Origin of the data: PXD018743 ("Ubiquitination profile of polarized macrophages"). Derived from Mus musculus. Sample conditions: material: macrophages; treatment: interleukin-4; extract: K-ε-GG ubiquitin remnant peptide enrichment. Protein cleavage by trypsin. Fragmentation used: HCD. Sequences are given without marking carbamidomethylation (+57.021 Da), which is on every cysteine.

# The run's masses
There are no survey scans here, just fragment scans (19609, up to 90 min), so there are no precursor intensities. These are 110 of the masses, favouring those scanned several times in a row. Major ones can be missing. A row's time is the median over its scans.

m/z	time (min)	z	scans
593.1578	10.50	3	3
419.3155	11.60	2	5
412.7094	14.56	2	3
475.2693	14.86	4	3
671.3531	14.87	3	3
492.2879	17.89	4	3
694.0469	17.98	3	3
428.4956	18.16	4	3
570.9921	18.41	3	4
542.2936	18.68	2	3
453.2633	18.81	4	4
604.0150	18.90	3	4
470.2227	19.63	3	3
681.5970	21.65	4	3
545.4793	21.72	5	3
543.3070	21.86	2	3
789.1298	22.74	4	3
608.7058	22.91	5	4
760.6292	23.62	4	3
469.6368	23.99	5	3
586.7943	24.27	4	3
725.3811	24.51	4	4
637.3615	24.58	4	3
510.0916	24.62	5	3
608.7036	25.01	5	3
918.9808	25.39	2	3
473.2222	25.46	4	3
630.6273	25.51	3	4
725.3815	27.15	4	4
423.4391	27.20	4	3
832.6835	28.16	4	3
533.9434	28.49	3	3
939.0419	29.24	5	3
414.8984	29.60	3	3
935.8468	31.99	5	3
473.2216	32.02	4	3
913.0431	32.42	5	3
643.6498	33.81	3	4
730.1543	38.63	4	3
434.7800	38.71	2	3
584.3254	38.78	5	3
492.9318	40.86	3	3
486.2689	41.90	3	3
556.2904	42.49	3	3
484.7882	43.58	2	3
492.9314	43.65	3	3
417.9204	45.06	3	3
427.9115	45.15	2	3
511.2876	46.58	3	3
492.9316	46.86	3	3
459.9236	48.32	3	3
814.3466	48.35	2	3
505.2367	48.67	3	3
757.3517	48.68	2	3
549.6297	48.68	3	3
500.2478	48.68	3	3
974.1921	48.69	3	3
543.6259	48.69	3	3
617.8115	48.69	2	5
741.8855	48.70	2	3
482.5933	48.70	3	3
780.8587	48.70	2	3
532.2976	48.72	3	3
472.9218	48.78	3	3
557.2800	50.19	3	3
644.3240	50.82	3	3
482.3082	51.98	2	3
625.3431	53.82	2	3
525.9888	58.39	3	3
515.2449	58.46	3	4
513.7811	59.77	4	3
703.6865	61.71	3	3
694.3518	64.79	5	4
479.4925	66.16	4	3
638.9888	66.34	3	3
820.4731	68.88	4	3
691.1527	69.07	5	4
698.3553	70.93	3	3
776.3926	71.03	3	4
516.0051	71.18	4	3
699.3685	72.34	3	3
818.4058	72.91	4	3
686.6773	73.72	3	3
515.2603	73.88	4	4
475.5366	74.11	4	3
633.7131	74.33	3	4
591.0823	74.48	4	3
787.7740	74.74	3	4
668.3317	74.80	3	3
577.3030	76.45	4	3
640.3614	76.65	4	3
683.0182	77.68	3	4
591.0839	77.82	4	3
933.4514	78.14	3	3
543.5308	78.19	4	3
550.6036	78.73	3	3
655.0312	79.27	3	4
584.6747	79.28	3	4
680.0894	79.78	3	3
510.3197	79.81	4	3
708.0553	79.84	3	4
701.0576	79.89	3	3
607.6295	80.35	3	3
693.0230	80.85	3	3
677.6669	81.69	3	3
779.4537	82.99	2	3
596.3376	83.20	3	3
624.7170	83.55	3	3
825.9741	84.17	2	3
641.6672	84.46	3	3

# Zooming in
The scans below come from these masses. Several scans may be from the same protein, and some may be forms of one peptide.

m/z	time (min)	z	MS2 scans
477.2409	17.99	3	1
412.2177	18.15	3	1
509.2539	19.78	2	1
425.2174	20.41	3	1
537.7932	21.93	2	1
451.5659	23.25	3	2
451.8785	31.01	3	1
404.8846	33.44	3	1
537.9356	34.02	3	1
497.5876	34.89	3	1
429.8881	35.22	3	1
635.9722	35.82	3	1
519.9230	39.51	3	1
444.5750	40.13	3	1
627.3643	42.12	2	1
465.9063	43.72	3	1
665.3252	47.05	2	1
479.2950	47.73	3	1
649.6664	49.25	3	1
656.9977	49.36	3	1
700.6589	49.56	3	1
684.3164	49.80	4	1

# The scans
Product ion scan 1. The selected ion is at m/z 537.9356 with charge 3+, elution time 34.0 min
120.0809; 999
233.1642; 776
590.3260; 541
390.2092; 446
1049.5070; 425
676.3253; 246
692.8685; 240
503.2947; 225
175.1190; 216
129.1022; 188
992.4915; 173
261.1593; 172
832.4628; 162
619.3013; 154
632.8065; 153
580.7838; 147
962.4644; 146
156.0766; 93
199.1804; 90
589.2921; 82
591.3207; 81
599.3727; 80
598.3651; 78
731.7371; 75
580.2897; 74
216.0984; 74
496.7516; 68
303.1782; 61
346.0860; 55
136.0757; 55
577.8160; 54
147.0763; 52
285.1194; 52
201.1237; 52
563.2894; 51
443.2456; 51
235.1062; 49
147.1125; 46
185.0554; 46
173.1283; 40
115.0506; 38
Sequences that fit:
* LFSSQGCK(gg)SISQR (prob. 99%)
Source protein: Torsin-3A (Tor3a, Q9ER38)
Identified fragments:
120.08 F immonium
173.13 int(SI-CO)
175.12 y1
201.12 int(SI)
216.10 int(SQ)
233.16 a2
235.11 int(FS)
261.16 b2
303.18 y2
390.21 y3
496.75 y7^2
503.29 y4
563.29 b5
580.29 y9-H2O^2
580.78 y9-NH3^2
589.29 y9^2
590.33 y5
632.81 y10^2
676.33 y11^2
832.46 y6
992.49 y7
1049.51 y8

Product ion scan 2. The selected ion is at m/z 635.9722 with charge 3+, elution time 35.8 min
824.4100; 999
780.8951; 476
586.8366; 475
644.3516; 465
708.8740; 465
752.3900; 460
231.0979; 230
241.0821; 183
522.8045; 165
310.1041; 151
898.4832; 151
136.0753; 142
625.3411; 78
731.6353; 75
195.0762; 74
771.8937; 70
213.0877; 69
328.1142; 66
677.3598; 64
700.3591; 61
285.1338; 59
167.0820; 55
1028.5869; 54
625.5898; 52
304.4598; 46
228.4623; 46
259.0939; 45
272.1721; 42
Sequences that fit:
* EESGSEDQFLNK(gg)RPR (prob. 99%)
Source protein: DNA-dependent metalloprotease SPRTN (Sprtn, G3X912)
Identified fragments:
231.10 a2
241.08 b2-H2O
259.09 b2
272.17 y2
328.11 b3-H2O
522.80 y7^2
586.84 y8^2
644.35 y9^2
700.36 y10-NH3^2
708.87 y10^2
752.39 y11^2
771.89 y12-H2O^2
780.90 y12^2
824.41 y13^2

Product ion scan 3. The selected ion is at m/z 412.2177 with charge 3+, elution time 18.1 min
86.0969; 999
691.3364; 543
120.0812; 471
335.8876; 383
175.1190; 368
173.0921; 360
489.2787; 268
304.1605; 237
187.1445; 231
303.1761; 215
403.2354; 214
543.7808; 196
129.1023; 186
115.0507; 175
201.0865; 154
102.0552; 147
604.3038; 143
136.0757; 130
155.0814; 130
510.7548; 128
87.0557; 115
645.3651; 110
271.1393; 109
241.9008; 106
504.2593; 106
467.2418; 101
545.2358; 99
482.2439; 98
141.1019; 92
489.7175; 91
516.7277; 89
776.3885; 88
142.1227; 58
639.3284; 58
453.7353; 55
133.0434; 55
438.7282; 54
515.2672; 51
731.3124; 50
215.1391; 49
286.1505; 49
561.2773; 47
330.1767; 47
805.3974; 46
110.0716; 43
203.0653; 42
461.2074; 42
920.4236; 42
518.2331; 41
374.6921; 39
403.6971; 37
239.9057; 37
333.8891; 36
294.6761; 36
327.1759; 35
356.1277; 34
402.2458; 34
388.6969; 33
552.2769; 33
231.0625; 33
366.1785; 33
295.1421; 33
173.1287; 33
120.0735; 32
Sequences that fit:
* ITSK(gg)SDSVQR (prob. 99%)
Source protein: Endoplasmic reticulum aminopeptidase 1 (Erap1, Q9EQH2)
Identified fragments:
86.10 L/I immonium
175.12 y1
187.14 a2
215.14 b2
286.15 y2-NH3
303.18 y2
402.25 y3
467.24 y7^2
489.28 y4
510.75 y8^2
552.28 y9-H2O^2
561.28 y9^2
604.30 y5
691.34 y6

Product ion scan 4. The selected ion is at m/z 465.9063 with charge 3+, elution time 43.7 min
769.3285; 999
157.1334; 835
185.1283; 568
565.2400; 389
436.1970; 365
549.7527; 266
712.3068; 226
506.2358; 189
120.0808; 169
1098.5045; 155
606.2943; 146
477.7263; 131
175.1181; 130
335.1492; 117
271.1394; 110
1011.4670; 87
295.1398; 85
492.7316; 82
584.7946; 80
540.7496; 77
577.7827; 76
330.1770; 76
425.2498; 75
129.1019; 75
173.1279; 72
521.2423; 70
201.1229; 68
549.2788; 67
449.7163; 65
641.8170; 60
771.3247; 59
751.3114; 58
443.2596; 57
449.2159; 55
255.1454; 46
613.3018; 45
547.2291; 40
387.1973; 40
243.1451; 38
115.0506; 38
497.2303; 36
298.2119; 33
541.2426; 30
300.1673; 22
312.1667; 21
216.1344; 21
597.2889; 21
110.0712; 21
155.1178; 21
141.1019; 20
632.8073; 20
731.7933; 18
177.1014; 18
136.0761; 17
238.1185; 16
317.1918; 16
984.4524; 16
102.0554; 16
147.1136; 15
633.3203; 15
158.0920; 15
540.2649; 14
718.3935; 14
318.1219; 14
Sequences that fit:
* LALSK(gg)GFETCR (prob. 99%)
Source protein: CD44 antigen (Cd44, P15379)
Identified fragments:
102.06 E immonium
120.08 F immonium
157.13 a2
158.09 y1-NH3
173.13 int(LS-CO)
175.12 y1
185.13 b2
201.12 int(LS)
298.21 b3
300.17 int(K(gg)G)
312.17 int(SK(gg)-H2O)
318.12 y2-NH3
330.18 int(SK(gg))
335.15 y2
387.20 int(SK(gg)G)
425.25 int(LSK(gg)-H2O)
436.20 y3
443.26 int(LSK(gg))
497.23 y7-H2O^2
506.24 y7^2
540.75 y8-H2O^2
541.24 y8-NH3^2
547.23 y4-H2O
549.75 y8^2
565.24 y4
597.29 y9-H2O^2
606.29 y9^2
632.81 y10-H2O^2
641.82 y10^2
712.31 y5
751.31 y6-H2O
769.33 y6
1011.47 y7
1098.50 y8

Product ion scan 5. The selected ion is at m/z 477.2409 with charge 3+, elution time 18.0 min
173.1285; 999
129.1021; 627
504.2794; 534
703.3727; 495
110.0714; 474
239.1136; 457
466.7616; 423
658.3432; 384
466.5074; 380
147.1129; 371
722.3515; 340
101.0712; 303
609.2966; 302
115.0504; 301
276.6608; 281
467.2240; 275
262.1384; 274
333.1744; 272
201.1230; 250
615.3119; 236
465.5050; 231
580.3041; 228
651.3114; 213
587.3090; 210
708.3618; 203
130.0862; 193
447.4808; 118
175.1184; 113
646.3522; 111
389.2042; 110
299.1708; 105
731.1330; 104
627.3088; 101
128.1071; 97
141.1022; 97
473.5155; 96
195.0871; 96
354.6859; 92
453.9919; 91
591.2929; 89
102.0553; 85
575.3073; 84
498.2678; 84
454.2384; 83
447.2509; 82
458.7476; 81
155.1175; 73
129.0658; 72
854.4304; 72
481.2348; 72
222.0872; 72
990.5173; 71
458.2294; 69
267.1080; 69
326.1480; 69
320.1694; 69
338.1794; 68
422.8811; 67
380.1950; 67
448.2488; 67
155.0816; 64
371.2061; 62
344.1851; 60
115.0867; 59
Sequences that fit:
* VTHELQAM(ox)K(gg)DK (prob. 99%)
Source protein: 26S proteasome regulatory subunit 6A (Psmc3, O88685)
Identified fragments:
101.07 Q immonium
102.06 E immonium
110.07 H immonium
129.10 y1-H2O
130.09 y1-NH3
147.11 y1
173.13 a2
201.12 b2
262.14 y2
320.17 b3-H2O
338.18 b3
354.69 b6^2
380.20 int(HEL)
467.22 b4
504.28 y3
580.30 b5
587.31 y4-CH4SO
615.31 y9^2
651.31 y4
708.36 b6
722.35 y5

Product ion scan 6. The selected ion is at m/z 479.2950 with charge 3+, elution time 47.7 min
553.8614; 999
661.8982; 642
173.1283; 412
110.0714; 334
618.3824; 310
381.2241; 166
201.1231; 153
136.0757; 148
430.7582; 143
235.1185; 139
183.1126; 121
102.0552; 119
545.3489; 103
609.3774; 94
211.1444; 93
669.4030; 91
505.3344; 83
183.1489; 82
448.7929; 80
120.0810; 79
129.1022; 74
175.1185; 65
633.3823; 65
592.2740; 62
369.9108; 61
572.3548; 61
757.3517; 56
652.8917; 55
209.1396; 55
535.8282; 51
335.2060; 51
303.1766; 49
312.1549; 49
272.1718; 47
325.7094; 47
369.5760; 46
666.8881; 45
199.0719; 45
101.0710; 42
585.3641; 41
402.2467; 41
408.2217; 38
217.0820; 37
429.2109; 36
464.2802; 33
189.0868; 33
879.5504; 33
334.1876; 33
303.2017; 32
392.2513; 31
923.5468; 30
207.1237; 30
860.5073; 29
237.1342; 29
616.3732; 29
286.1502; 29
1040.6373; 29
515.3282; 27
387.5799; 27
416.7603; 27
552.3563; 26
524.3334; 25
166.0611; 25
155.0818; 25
Sequences that fit:
* LSEPLLK(gg)LRPR (prob. 99%)
Source protein: DNA-dependent metalloprotease SPRTN (Sprtn, G3X912)
Identified fragments:
102.06 E immonium
173.13 a2
175.12 y1
183.11 b2-H2O
183.15 int(PL-CO)
189.09 int(SE-CO)
199.07 int(SE-H2O)
201.12 b2
211.14 int(PL)
217.08 int(SE)
272.17 y2
312.15 b3-H2O
369.58 y8^3
369.91 y8^3 iso1
392.25 y5^2
448.79 y6^2
505.33 y7^2
524.33 y4-NH3
545.35 y8-NH3^2
553.86 y8^2
609.38 y9-H2O^2
618.38 y9^2
652.89 y10-H2O^2
661.90 y10^2
879.55 y6-NH3

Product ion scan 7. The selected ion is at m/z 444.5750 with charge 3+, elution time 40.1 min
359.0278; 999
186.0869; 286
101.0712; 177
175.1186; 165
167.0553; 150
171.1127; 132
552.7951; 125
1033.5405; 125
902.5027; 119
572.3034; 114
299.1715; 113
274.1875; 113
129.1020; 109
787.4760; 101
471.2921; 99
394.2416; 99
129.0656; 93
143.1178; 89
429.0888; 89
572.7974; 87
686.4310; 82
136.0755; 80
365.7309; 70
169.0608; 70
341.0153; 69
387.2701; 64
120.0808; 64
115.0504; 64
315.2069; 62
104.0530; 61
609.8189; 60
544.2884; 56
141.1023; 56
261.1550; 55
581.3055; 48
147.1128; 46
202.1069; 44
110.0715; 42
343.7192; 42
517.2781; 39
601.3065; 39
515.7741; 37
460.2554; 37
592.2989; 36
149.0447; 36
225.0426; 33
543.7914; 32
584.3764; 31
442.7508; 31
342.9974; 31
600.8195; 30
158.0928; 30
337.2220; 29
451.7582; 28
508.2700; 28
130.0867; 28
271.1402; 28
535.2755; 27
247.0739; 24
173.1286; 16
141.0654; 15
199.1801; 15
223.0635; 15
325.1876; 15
Sequences that fit:
* LGQMDTK(gg)GLVR (prob. 99%)
Source protein: SEC14-like protein 1 (Sec14l1, A8Y5H7)
Identified fragments:
101.07 Q immonium
104.05 M immonium
143.12 a2
158.09 y1-NH3
171.11 b2
175.12 y1
274.19 y2
299.17 b3
343.72 y5^2
387.27 y3
394.24 y6^2
442.75 y7-H2O^2
451.76 y7^2
508.27 y8-H2O^2
517.28 y8^2
572.30 y9-H2O^2
572.80 y9-NH3^2
581.31 y9^2
600.82 y10-H2O^2
601.31 y10-NH3^2
609.82 y10^2
686.43 y5
787.48 y6
902.50 y7
1033.54 y8

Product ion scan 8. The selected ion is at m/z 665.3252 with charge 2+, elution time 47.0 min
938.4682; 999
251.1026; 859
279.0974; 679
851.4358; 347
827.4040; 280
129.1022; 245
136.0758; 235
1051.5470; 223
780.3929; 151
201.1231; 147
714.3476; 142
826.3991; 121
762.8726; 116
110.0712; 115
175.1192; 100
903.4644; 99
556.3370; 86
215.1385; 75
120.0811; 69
Sequences that fit:
* DYLSADTFK(gg)R (prob. 99%)
Source protein: Endoplasmic reticulum aminopeptidase 1 (Erap1, Q9EQH2)
Identified fragments:
120.08 F immonium
136.08 Y immonium
175.12 y1
201.12 int(LS)
251.10 a2
279.10 b2
780.39 y5
851.44 y6
938.47 y7
1051.55 y8

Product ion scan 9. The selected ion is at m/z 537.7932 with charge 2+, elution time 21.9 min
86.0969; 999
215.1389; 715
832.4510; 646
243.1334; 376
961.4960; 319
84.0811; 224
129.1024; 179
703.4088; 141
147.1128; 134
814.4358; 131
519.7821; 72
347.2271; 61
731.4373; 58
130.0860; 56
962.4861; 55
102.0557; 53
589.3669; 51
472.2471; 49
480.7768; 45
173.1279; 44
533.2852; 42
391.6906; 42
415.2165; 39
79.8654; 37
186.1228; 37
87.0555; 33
Sequences that fit:
* LEENK(gg)SLK (prob. 99%)
Source protein: B-cell receptor-associated protein 31 (Bcap31, Q61335)
Identified fragments:
84.08 K-NH3 immonium
86.10 L/I immonium
87.06 N immonium
102.06 E immonium
129.10 y1-H2O
130.09 y1-NH3
147.11 y1
215.14 a2
243.13 b2
347.23 y3
472.25 y7-H2O^2
589.37 y4
703.41 y5
814.44 y6-H2O
832.45 y6
961.50 y7

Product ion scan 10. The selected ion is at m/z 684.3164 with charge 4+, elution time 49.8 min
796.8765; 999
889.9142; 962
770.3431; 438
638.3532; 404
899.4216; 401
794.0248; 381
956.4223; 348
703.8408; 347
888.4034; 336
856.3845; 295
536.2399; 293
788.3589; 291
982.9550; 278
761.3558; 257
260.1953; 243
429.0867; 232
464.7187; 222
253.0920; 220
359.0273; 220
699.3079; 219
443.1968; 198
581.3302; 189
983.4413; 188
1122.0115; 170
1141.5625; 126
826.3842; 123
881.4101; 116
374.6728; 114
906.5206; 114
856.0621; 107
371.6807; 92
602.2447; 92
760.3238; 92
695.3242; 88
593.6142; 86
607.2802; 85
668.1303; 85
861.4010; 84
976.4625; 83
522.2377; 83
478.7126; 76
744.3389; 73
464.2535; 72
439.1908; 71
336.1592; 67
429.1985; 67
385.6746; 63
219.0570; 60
Sequences that fit:
* APSVHDYWWADHQK(gg)TCGGTYIK (prob. 99%)
Source protein: DNA-dependent metalloprotease SPRTN (Sprtn, G3X912)
Identified fragments:
253.09 int(HD)
260.20 y2
385.67 b7^2
439.19 int(SVHD)
478.71 b8^2
581.33 y5
593.61 y14^3
607.28 b6
638.35 y6
695.32 y11-NH3^2
699.31 int(PSVHDY)
703.84 y11^2
761.36 y12^2
770.34 b7
788.36 y13-NH3^2
794.02 y18^3
796.88 y13^2
856.06 y20^3
881.41 y8-H2O
888.40 y21^3
889.91 y14^2
899.42 y8
956.42 b8
982.96 y15^2
1122.01 y17^2
1141.56 y9

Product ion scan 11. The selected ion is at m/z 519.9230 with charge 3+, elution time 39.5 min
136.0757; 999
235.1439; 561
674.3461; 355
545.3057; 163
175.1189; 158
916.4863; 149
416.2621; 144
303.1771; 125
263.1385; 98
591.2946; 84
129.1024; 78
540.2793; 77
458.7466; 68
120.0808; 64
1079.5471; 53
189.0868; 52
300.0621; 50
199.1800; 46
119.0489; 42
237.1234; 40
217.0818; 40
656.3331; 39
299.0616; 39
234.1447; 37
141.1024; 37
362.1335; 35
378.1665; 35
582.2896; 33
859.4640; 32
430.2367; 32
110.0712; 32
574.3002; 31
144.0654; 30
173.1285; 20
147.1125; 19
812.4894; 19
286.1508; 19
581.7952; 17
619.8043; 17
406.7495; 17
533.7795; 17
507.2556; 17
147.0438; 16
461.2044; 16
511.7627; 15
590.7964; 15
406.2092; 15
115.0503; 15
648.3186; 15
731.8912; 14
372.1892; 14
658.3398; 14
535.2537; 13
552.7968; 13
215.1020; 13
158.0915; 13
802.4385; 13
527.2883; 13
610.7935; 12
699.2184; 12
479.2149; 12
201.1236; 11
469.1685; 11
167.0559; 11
Sequences that fit:
* YVDTYK(gg)EELQR (prob. 99%)
Source protein: Torsin-3A (Tor3a, Q9ER38)
Identified fragments:
136.08 Y immonium
158.09 y1-NH3
175.12 y1
189.09 int(DT-CO)
215.10 int(VD)
217.08 int(DT)
235.14 a2
263.14 b2
286.15 y2-NH3
303.18 y2
372.19 int(K(gg)E)
378.17 b3
406.21 int(YK(gg))
416.26 y3
458.75 y6^2
461.20 b4-H2O
479.21 b4
507.26 int(TYK(gg))
527.29 y4-H2O
535.25 int(YK(gg)E)
540.28 y7^2
545.31 y4
581.80 y8-H2O^2
582.29 y8-NH3^2
590.80 y8^2
648.32 y9^2
656.33 y5-H2O
674.35 y5
916.49 y6
1079.55 y7

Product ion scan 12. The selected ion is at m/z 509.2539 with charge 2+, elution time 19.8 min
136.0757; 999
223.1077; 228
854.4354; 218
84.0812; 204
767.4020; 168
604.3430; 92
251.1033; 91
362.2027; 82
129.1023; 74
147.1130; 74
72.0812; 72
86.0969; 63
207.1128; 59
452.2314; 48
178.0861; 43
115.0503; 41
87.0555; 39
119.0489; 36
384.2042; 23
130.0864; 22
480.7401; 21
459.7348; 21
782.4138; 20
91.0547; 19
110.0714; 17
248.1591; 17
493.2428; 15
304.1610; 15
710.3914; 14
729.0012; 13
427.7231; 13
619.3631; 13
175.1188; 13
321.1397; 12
Sequences that fit:
* YSYK(gg)NTK (prob. 99%)
Source protein: Endoplasmic reticulum aminopeptidase 1 (Erap1, Q9EQH2)
Identified fragments:
84.08 K-NH3 immonium
87.06 N immonium
129.10 y1-H2O
130.09 y1-NH3
136.08 Y immonium
147.11 y1
223.11 a2
248.16 y2
251.10 b2
362.20 y3
384.20 y5^2
427.72 y6^2
493.24 int(SYK(gg))
604.34 y4
767.40 y5
854.44 y6

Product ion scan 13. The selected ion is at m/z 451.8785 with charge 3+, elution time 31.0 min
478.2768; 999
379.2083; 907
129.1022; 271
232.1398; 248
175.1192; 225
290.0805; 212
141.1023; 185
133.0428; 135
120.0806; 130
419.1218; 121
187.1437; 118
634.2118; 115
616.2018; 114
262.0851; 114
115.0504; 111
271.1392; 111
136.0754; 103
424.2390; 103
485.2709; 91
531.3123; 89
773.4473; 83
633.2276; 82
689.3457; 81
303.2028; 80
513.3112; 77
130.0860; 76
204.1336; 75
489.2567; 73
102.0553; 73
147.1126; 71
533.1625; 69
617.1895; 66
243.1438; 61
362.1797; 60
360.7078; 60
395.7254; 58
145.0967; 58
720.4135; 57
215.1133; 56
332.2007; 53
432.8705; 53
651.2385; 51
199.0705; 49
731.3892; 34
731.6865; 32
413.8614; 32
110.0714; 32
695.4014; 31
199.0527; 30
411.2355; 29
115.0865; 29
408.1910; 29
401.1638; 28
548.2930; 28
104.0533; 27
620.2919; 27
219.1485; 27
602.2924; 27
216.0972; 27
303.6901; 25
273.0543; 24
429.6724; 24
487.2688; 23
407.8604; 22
Sequences that fit:
* CEENTK(gg)VFGR (prob. 99%)
Source protein: SEC14-like protein 1 (Sec14l1, A8Y5H7)
Identified fragments:
102.06 E immonium
120.08 F immonium
133.04 a1
175.12 y1
215.11 y2-NH3
216.10 int(NT)
232.14 y2
262.09 a2
290.08 b2
360.71 y5^2
362.18 y3-NH3
379.21 y3
411.24 y6^2
419.12 b3
429.67 b6-H2O^2
478.28 y4
533.16 b4
616.20 b5-H2O
617.19 b5-NH3
634.21 b5
720.41 y5

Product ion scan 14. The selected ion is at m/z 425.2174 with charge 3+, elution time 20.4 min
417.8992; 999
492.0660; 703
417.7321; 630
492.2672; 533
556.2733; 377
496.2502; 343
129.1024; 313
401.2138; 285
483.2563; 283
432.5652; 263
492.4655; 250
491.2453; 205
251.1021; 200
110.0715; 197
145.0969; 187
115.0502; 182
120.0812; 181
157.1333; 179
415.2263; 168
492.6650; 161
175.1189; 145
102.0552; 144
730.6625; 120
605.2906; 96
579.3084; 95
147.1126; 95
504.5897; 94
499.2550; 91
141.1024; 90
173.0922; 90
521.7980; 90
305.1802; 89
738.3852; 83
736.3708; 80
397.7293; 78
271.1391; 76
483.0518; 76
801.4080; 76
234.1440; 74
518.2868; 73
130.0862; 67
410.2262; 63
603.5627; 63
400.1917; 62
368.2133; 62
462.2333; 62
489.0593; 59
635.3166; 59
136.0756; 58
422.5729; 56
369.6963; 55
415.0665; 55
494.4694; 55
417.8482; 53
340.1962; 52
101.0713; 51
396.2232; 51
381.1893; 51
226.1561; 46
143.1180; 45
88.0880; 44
Sequences that fit:
* K(gg)PSELNGEASK (prob. 90%)
Source protein: CD44 antigen (Cd44, P15379)
Identified fragments:
102.06 E immonium
129.10 y1-H2O
130.09 y1-NH3
147.11 y1
234.14 y2
305.18 y3
340.20 b2
491.25 y5
556.27 b4
605.29 y6

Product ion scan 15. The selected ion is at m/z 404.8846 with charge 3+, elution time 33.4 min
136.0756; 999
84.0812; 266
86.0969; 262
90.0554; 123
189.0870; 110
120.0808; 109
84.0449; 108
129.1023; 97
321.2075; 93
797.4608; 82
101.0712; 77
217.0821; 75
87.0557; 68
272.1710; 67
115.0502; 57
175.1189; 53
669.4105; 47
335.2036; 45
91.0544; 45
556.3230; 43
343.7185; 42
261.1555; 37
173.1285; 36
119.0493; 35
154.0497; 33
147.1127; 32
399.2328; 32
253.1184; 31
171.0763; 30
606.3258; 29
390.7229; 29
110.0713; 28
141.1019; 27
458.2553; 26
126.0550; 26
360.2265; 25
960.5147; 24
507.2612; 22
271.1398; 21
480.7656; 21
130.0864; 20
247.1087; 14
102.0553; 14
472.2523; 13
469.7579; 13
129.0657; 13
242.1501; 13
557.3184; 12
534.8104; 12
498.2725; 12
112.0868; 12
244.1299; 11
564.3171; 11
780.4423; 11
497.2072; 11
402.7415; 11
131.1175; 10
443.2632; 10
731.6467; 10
Sequences that fit:
* KK(gg)ANLQYYA (prob. 85%)
* K(gg)KANLQYYA (prob. 15%)
These differ only in where the modification sits.
Source protein: 26S proteasome regulatory subunit 6A (Psmc3, O88685)
Identified fragments (top candidate):
84.04 Q-NH3 immonium
84.08 K-NH3 immonium
86.10 L/I immonium
87.06 N immonium
90.06 y1
101.07 Q immonium
136.08 Y immonium
242.15 int(LQ)
253.12 y2
335.20 b5^2
390.72 b6-NH3^2
399.23 b6^2
472.25 b7-NH3^2
480.77 b7^2
556.32 b4
669.41 b5
780.44 b6-NH3
797.46 b6
960.51 b7

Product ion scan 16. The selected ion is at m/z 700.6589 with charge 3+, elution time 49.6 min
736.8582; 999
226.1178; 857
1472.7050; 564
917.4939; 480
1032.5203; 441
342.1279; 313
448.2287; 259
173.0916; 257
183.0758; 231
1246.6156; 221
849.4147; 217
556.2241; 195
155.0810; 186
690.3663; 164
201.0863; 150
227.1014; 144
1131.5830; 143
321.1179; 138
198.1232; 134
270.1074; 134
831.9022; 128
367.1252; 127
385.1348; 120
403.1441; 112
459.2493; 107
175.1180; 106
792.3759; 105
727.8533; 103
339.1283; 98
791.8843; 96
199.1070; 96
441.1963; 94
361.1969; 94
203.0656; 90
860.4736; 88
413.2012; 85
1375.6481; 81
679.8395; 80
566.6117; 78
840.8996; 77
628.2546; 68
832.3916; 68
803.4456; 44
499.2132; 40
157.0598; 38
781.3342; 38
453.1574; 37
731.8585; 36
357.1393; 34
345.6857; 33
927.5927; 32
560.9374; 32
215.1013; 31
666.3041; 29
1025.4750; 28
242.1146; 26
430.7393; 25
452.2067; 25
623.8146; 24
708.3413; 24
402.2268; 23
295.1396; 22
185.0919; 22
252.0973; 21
Sequences that fit:
* EASDPQPEDVDGGLK(gg)SWR (prob. 99%)
Source protein: F-actin-capping protein subunit alpha-1 (Capza1, P47753)
Identified fragments:
173.09 a2
175.12 y1
183.08 b2-H2O
198.12 int(PQ-CO)
199.11 int(PE-CO)
201.09 b2
203.07 int(SD)
215.10 int(DV)
226.12 int(PQ)
227.10 int(PE)
270.11 b3-H2O
342.13 int(PED)
345.69 y4^2
361.20 y2
385.13 b4-H2O
402.23 y5^2
403.14 b4
430.74 y6^2
441.20 int(PEDV)
448.23 y3
459.25 y7^2
556.22 int(PEDVD)
623.81 y10^2
628.25 b6
666.30 int(PQPEDV)
690.37 y4
727.85 y12-H2O^2
736.86 y12^2
791.88 y13-H2O^2
792.38 y13-NH3^2
803.45 y5
840.90 y14-NH3^2
849.41 y14^2
860.47 y6
917.49 y7
1032.52 y8
1131.58 y9
1246.62 y10
1375.65 y11
1472.71 y12

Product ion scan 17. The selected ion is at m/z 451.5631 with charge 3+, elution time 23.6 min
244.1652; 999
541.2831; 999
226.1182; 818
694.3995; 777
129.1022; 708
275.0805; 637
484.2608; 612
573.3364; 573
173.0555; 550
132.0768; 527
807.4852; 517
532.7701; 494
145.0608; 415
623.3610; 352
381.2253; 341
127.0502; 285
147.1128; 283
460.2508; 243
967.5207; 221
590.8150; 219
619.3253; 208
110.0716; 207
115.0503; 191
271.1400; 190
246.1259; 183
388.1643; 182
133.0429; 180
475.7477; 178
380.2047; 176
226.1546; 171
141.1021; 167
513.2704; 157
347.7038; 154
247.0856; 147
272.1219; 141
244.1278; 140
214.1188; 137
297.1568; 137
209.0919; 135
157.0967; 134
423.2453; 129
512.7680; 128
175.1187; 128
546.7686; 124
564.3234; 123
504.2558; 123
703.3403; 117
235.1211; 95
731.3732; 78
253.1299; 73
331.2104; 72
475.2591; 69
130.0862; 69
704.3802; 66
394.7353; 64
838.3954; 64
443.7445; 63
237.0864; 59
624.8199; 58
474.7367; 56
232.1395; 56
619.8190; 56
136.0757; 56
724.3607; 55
Sequences that fit:
* DGVNCLAK(gg)HPK (prob. 99%)
Source protein: DDB1- and CUL4-associated factor 13 (Dcaf13, Q6PAC3)
Identified fragments:
110.07 H immonium
129.10 y1-H2O
130.09 y1-NH3
133.04 C(cam) immonium
145.06 a2
147.11 y1
157.10 int(GV)
173.06 b2
214.12 int(VN)
226.15 y2-H2O
235.12 int(HP)
244.13 a3
244.17 y2
247.09 int(NC-CO)
271.14 int(GVN)
272.12 b3
275.08 int(NC)
347.70 y5^2
380.20 int(K(gg)H)
381.23 y3
388.16 int(NCL)
475.75 y7-NH3^2
484.26 y7^2
532.77 y8-NH3^2
541.28 y8^2
564.32 int(LAK(gg)H)
590.82 y9^2
619.33 y10^2
623.36 y4
694.40 y5
807.49 y6
967.52 y7

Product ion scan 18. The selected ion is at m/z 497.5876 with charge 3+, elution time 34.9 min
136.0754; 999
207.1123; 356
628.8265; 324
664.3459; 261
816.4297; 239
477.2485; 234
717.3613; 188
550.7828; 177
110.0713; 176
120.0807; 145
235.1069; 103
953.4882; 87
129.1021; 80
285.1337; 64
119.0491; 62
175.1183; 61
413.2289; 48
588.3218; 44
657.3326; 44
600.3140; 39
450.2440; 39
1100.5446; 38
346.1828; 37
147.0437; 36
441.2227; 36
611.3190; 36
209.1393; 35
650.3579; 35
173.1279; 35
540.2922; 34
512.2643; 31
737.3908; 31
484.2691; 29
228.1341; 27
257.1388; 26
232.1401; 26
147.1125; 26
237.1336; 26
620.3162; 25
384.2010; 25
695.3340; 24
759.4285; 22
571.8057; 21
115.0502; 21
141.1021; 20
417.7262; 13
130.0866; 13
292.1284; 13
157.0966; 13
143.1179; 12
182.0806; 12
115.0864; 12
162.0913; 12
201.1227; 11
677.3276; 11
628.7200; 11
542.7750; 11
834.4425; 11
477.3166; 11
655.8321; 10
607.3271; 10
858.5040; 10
Sequences that fit:
* YAGVFHVEK(gg)NGR (prob. 99%)
Source protein: CD44 antigen (Cd44, P15379)
Identified fragments:
110.07 H immonium
120.08 F immonium
129.10 int(GV-CO)
136.08 Y immonium
157.10 int(GV)
175.12 y1
207.11 a2
209.14 int(HV-CO)
228.13 int(AGV)
232.14 y2
235.11 b2
237.13 int(HV)
257.14 int(FH-CO)
285.13 int(FH)
292.13 b3
346.18 y3
384.20 int(VFH)
441.22 int(GVFH)
477.25 y7^2
550.78 y8^2
588.32 y4
600.31 y9^2
620.32 y10-NH3^2
628.83 y10^2
655.83 y11-NH3^2
664.35 y11^2
717.36 y5
816.43 y6
953.49 y7

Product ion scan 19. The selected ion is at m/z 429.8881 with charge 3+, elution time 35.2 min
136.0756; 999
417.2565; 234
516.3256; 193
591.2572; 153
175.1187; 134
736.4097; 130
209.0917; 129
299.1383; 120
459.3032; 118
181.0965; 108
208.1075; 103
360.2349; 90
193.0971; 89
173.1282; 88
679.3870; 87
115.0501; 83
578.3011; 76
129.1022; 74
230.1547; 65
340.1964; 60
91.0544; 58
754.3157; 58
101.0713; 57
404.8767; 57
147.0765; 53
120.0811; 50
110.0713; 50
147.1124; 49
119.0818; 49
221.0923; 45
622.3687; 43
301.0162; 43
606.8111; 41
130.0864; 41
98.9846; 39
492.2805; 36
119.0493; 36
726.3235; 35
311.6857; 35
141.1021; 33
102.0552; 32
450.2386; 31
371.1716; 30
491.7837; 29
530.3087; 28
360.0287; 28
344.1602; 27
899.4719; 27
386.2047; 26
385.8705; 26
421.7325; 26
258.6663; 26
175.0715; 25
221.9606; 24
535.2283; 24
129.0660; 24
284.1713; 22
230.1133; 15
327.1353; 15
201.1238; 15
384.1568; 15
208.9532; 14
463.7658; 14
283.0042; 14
Sequences that fit:
* QPYYGYVK(gg)R (prob. 99%)
Source protein: DNA-dependent metalloprotease SPRTN (Sprtn, G3X912)
Identified fragments:
101.07 a1
136.08 Y immonium
175.12 y1
193.10 int(YG-CO)
208.11 b2-H2O
209.09 b2-NH3
221.09 int(YG)
258.67 y3^2
299.14 int(YY-CO)
327.14 int(YY)
340.20 y4^2
371.17 b3-H2O
384.16 int(YYG)
417.26 y2
450.24 y6^2
516.33 y3
591.26 b5-H2O
679.39 y4
736.41 y5
754.32 b6-H2O
899.47 y6

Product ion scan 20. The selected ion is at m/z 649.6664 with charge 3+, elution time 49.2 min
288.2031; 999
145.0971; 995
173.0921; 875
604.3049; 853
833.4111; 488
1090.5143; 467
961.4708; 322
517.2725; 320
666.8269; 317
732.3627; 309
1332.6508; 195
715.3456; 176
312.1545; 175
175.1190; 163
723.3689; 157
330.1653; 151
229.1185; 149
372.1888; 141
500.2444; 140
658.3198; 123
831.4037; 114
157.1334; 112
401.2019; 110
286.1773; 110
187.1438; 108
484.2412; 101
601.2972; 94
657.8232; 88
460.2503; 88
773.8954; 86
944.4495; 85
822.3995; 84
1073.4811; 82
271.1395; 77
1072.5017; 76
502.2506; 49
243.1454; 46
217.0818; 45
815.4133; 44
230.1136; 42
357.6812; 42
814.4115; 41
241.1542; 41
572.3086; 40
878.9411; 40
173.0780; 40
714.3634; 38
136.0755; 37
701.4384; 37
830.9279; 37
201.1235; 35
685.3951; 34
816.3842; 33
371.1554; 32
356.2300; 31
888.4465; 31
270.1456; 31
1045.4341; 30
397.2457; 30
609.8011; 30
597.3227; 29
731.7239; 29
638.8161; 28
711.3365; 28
Sequences that fit:
* TALDTIK(gg)EQTQSGGDLR (prob. 99%)
Source protein: DNA-dependent metalloprotease SPRTN (Sprtn, G3X912)
Identified fragments:
145.10 a2
173.09 b2
175.12 y1
201.12 int(LD-CO)
217.08 int(DT)
229.12 int(LD)
230.11 int(QT)
286.18 b3
288.20 y2
312.15 int(LDT-H2O)
330.17 int(LDT)
356.23 int(IK(gg))
357.68 y7-H2O^2
372.19 int(K(gg)E)
401.20 b4
460.25 y4
484.24 b5-H2O
500.24 y5-NH3
502.25 b5
517.27 y5
597.32 b6-H2O
601.30 int(K(gg)EQT)
604.30 y6
657.82 y11-H2O^2
658.32 y11-NH3^2
666.83 y11^2
723.37 y12^2
732.36 y7
773.90 y13^2
816.38 y8-NH3
822.40 y14-H2O^2
831.40 y14^2
833.41 y8
878.94 y15-H2O^2
944.45 y9-NH3
961.47 y9
1072.50 y10-H2O
1073.48 y10-NH3
1090.51 y10
1332.65 y11

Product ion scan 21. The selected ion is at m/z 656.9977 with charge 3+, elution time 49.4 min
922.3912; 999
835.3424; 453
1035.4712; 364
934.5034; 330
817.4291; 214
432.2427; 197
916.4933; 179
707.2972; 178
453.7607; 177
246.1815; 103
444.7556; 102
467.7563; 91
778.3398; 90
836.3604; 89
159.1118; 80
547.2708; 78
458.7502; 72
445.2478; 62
Sequences that fit:
* HPK(gg)SLASVLSGACDGEVK (prob. 90%)
Source protein: DDB1- and CUL4-associated factor 13 (Dcaf13, Q6PAC3)
Identified fragments:
246.18 y2
432.24 y4
458.75 b8-H2O^2
467.76 b8^2
547.27 y5
707.30 y6
778.34 y7
817.43 b7-H2O
916.49 b8-H2O
922.39 y9
934.50 b8
1035.47 y10

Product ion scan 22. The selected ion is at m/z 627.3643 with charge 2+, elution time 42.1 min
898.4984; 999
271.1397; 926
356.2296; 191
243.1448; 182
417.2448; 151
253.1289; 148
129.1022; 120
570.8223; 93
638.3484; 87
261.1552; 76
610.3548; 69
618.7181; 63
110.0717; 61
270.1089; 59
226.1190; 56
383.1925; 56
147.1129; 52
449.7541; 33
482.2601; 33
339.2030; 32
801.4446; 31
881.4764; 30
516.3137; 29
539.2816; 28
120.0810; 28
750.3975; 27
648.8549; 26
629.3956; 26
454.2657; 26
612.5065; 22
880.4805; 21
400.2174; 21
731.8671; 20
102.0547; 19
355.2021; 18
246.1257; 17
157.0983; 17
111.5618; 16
Sequences that fit:
* LK(gg)PGDLVGVNK (prob. 99%)
Source protein: 26S proteasome regulatory subunit 6A (Psmc3, O88685)
Identified fragments:
129.10 y1-H2O
147.11 y1
157.10 int(VG)
243.14 y2-H2O
261.16 y2
270.11 int(PGD)
271.14 int(GVN)
339.20 b2-NH3
356.23 b2
383.19 int(PGDL)
400.22 y4-NH3
417.24 y4
449.75 y9^2
482.26 int(PGDLV)
516.31 y5
539.28 int(PGDLVG)
570.82 y10^2
629.40 y6
801.44 y8
880.48 y9-H2O
881.48 y9-NH3
898.50 y9

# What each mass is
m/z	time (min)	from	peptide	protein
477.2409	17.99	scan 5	VTHELQAM(ox)K(gg)DK	Psmc3
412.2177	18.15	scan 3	ITSK(gg)SDSVQR	Erap1
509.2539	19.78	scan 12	YSYK(gg)NTK	Erap1
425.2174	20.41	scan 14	K(gg)PSELNGEASK	Cd44
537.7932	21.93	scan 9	LEENK(gg)SLK	Bcap31
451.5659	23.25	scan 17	DGVNCLAK(gg)HPK	Dcaf13
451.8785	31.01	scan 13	CEENTK(gg)VFGR	Sec14l1
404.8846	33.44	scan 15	KK(gg)ANLQYYA (site uncertain)	Psmc3
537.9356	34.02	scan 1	LFSSQGCK(gg)SISQR	Tor3a
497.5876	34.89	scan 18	YAGVFHVEK(gg)NGR	Cd44
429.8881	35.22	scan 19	QPYYGYVK(gg)R	Sprtn
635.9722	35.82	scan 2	EESGSEDQFLNK(gg)RPR	Sprtn
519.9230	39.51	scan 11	YVDTYK(gg)EELQR	Tor3a
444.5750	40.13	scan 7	LGQMDTK(gg)GLVR	Sec14l1
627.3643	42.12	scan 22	LK(gg)PGDLVGVNK	Psmc3
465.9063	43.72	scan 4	LALSK(gg)GFETCR	Cd44
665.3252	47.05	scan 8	DYLSADTFK(gg)R	Erap1
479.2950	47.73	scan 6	LSEPLLK(gg)LRPR	Sprtn
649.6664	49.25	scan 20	TALDTIK(gg)EQTQSGGDLR	Sprtn
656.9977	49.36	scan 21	HPK(gg)SLASVLSGACDGEVK	Dcaf13
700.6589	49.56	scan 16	EASDPQPEDVDGGLK(gg)SWR	Capza1
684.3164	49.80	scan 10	APSVHDYWWADHQK(gg)TCGGTYIK	Sprtn

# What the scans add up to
- Scans 1 and 11: 2 peptides of Torsin-3A (Tor3a, Q9ER38). These scans cover residues 196-206 and 367-379 of its 385 residues.
- Scans 2, 6, 10, 19 and 20: 5 peptides of DNA-dependent metalloprotease SPRTN (Sprtn, G3X912). These scans cover residues 93-103, 178-186, 191-212, 407-421 and 426-442 of its 497 residues.
- Scans 3, 8 and 12: 3 peptides of Endoplasmic reticulum aminopeptidase 1 (Erap1, Q9EQH2). These scans cover residues 439-448, 457-463 and 559-568 of its 930 residues.
- Scans 4, 14 and 18: 3 peptides of CD44 antigen (Cd44, P15379). These scans cover residues 32-43, 70-80 and 731-741 of its 778 residues.
- Scans 5, 15 and 22: 3 peptides of 26S proteasome regulatory subunit 6A (Psmc3, O88685). These scans cover residues 65-75, 148-158 and 434-442 of its 442 residues.
- Scans 7 and 13: 2 peptides of SEC14-like protein 1 (Sec14l1, A8Y5H7). These scans cover residues 346-356 and 378-387 of its 715 residues.
- Scans 17 and 21: 2 peptides of DDB1- and CUL4-associated factor 13 (Dcaf13, Q6PAC3). These scans cover residues 67-92 of its 445 residues.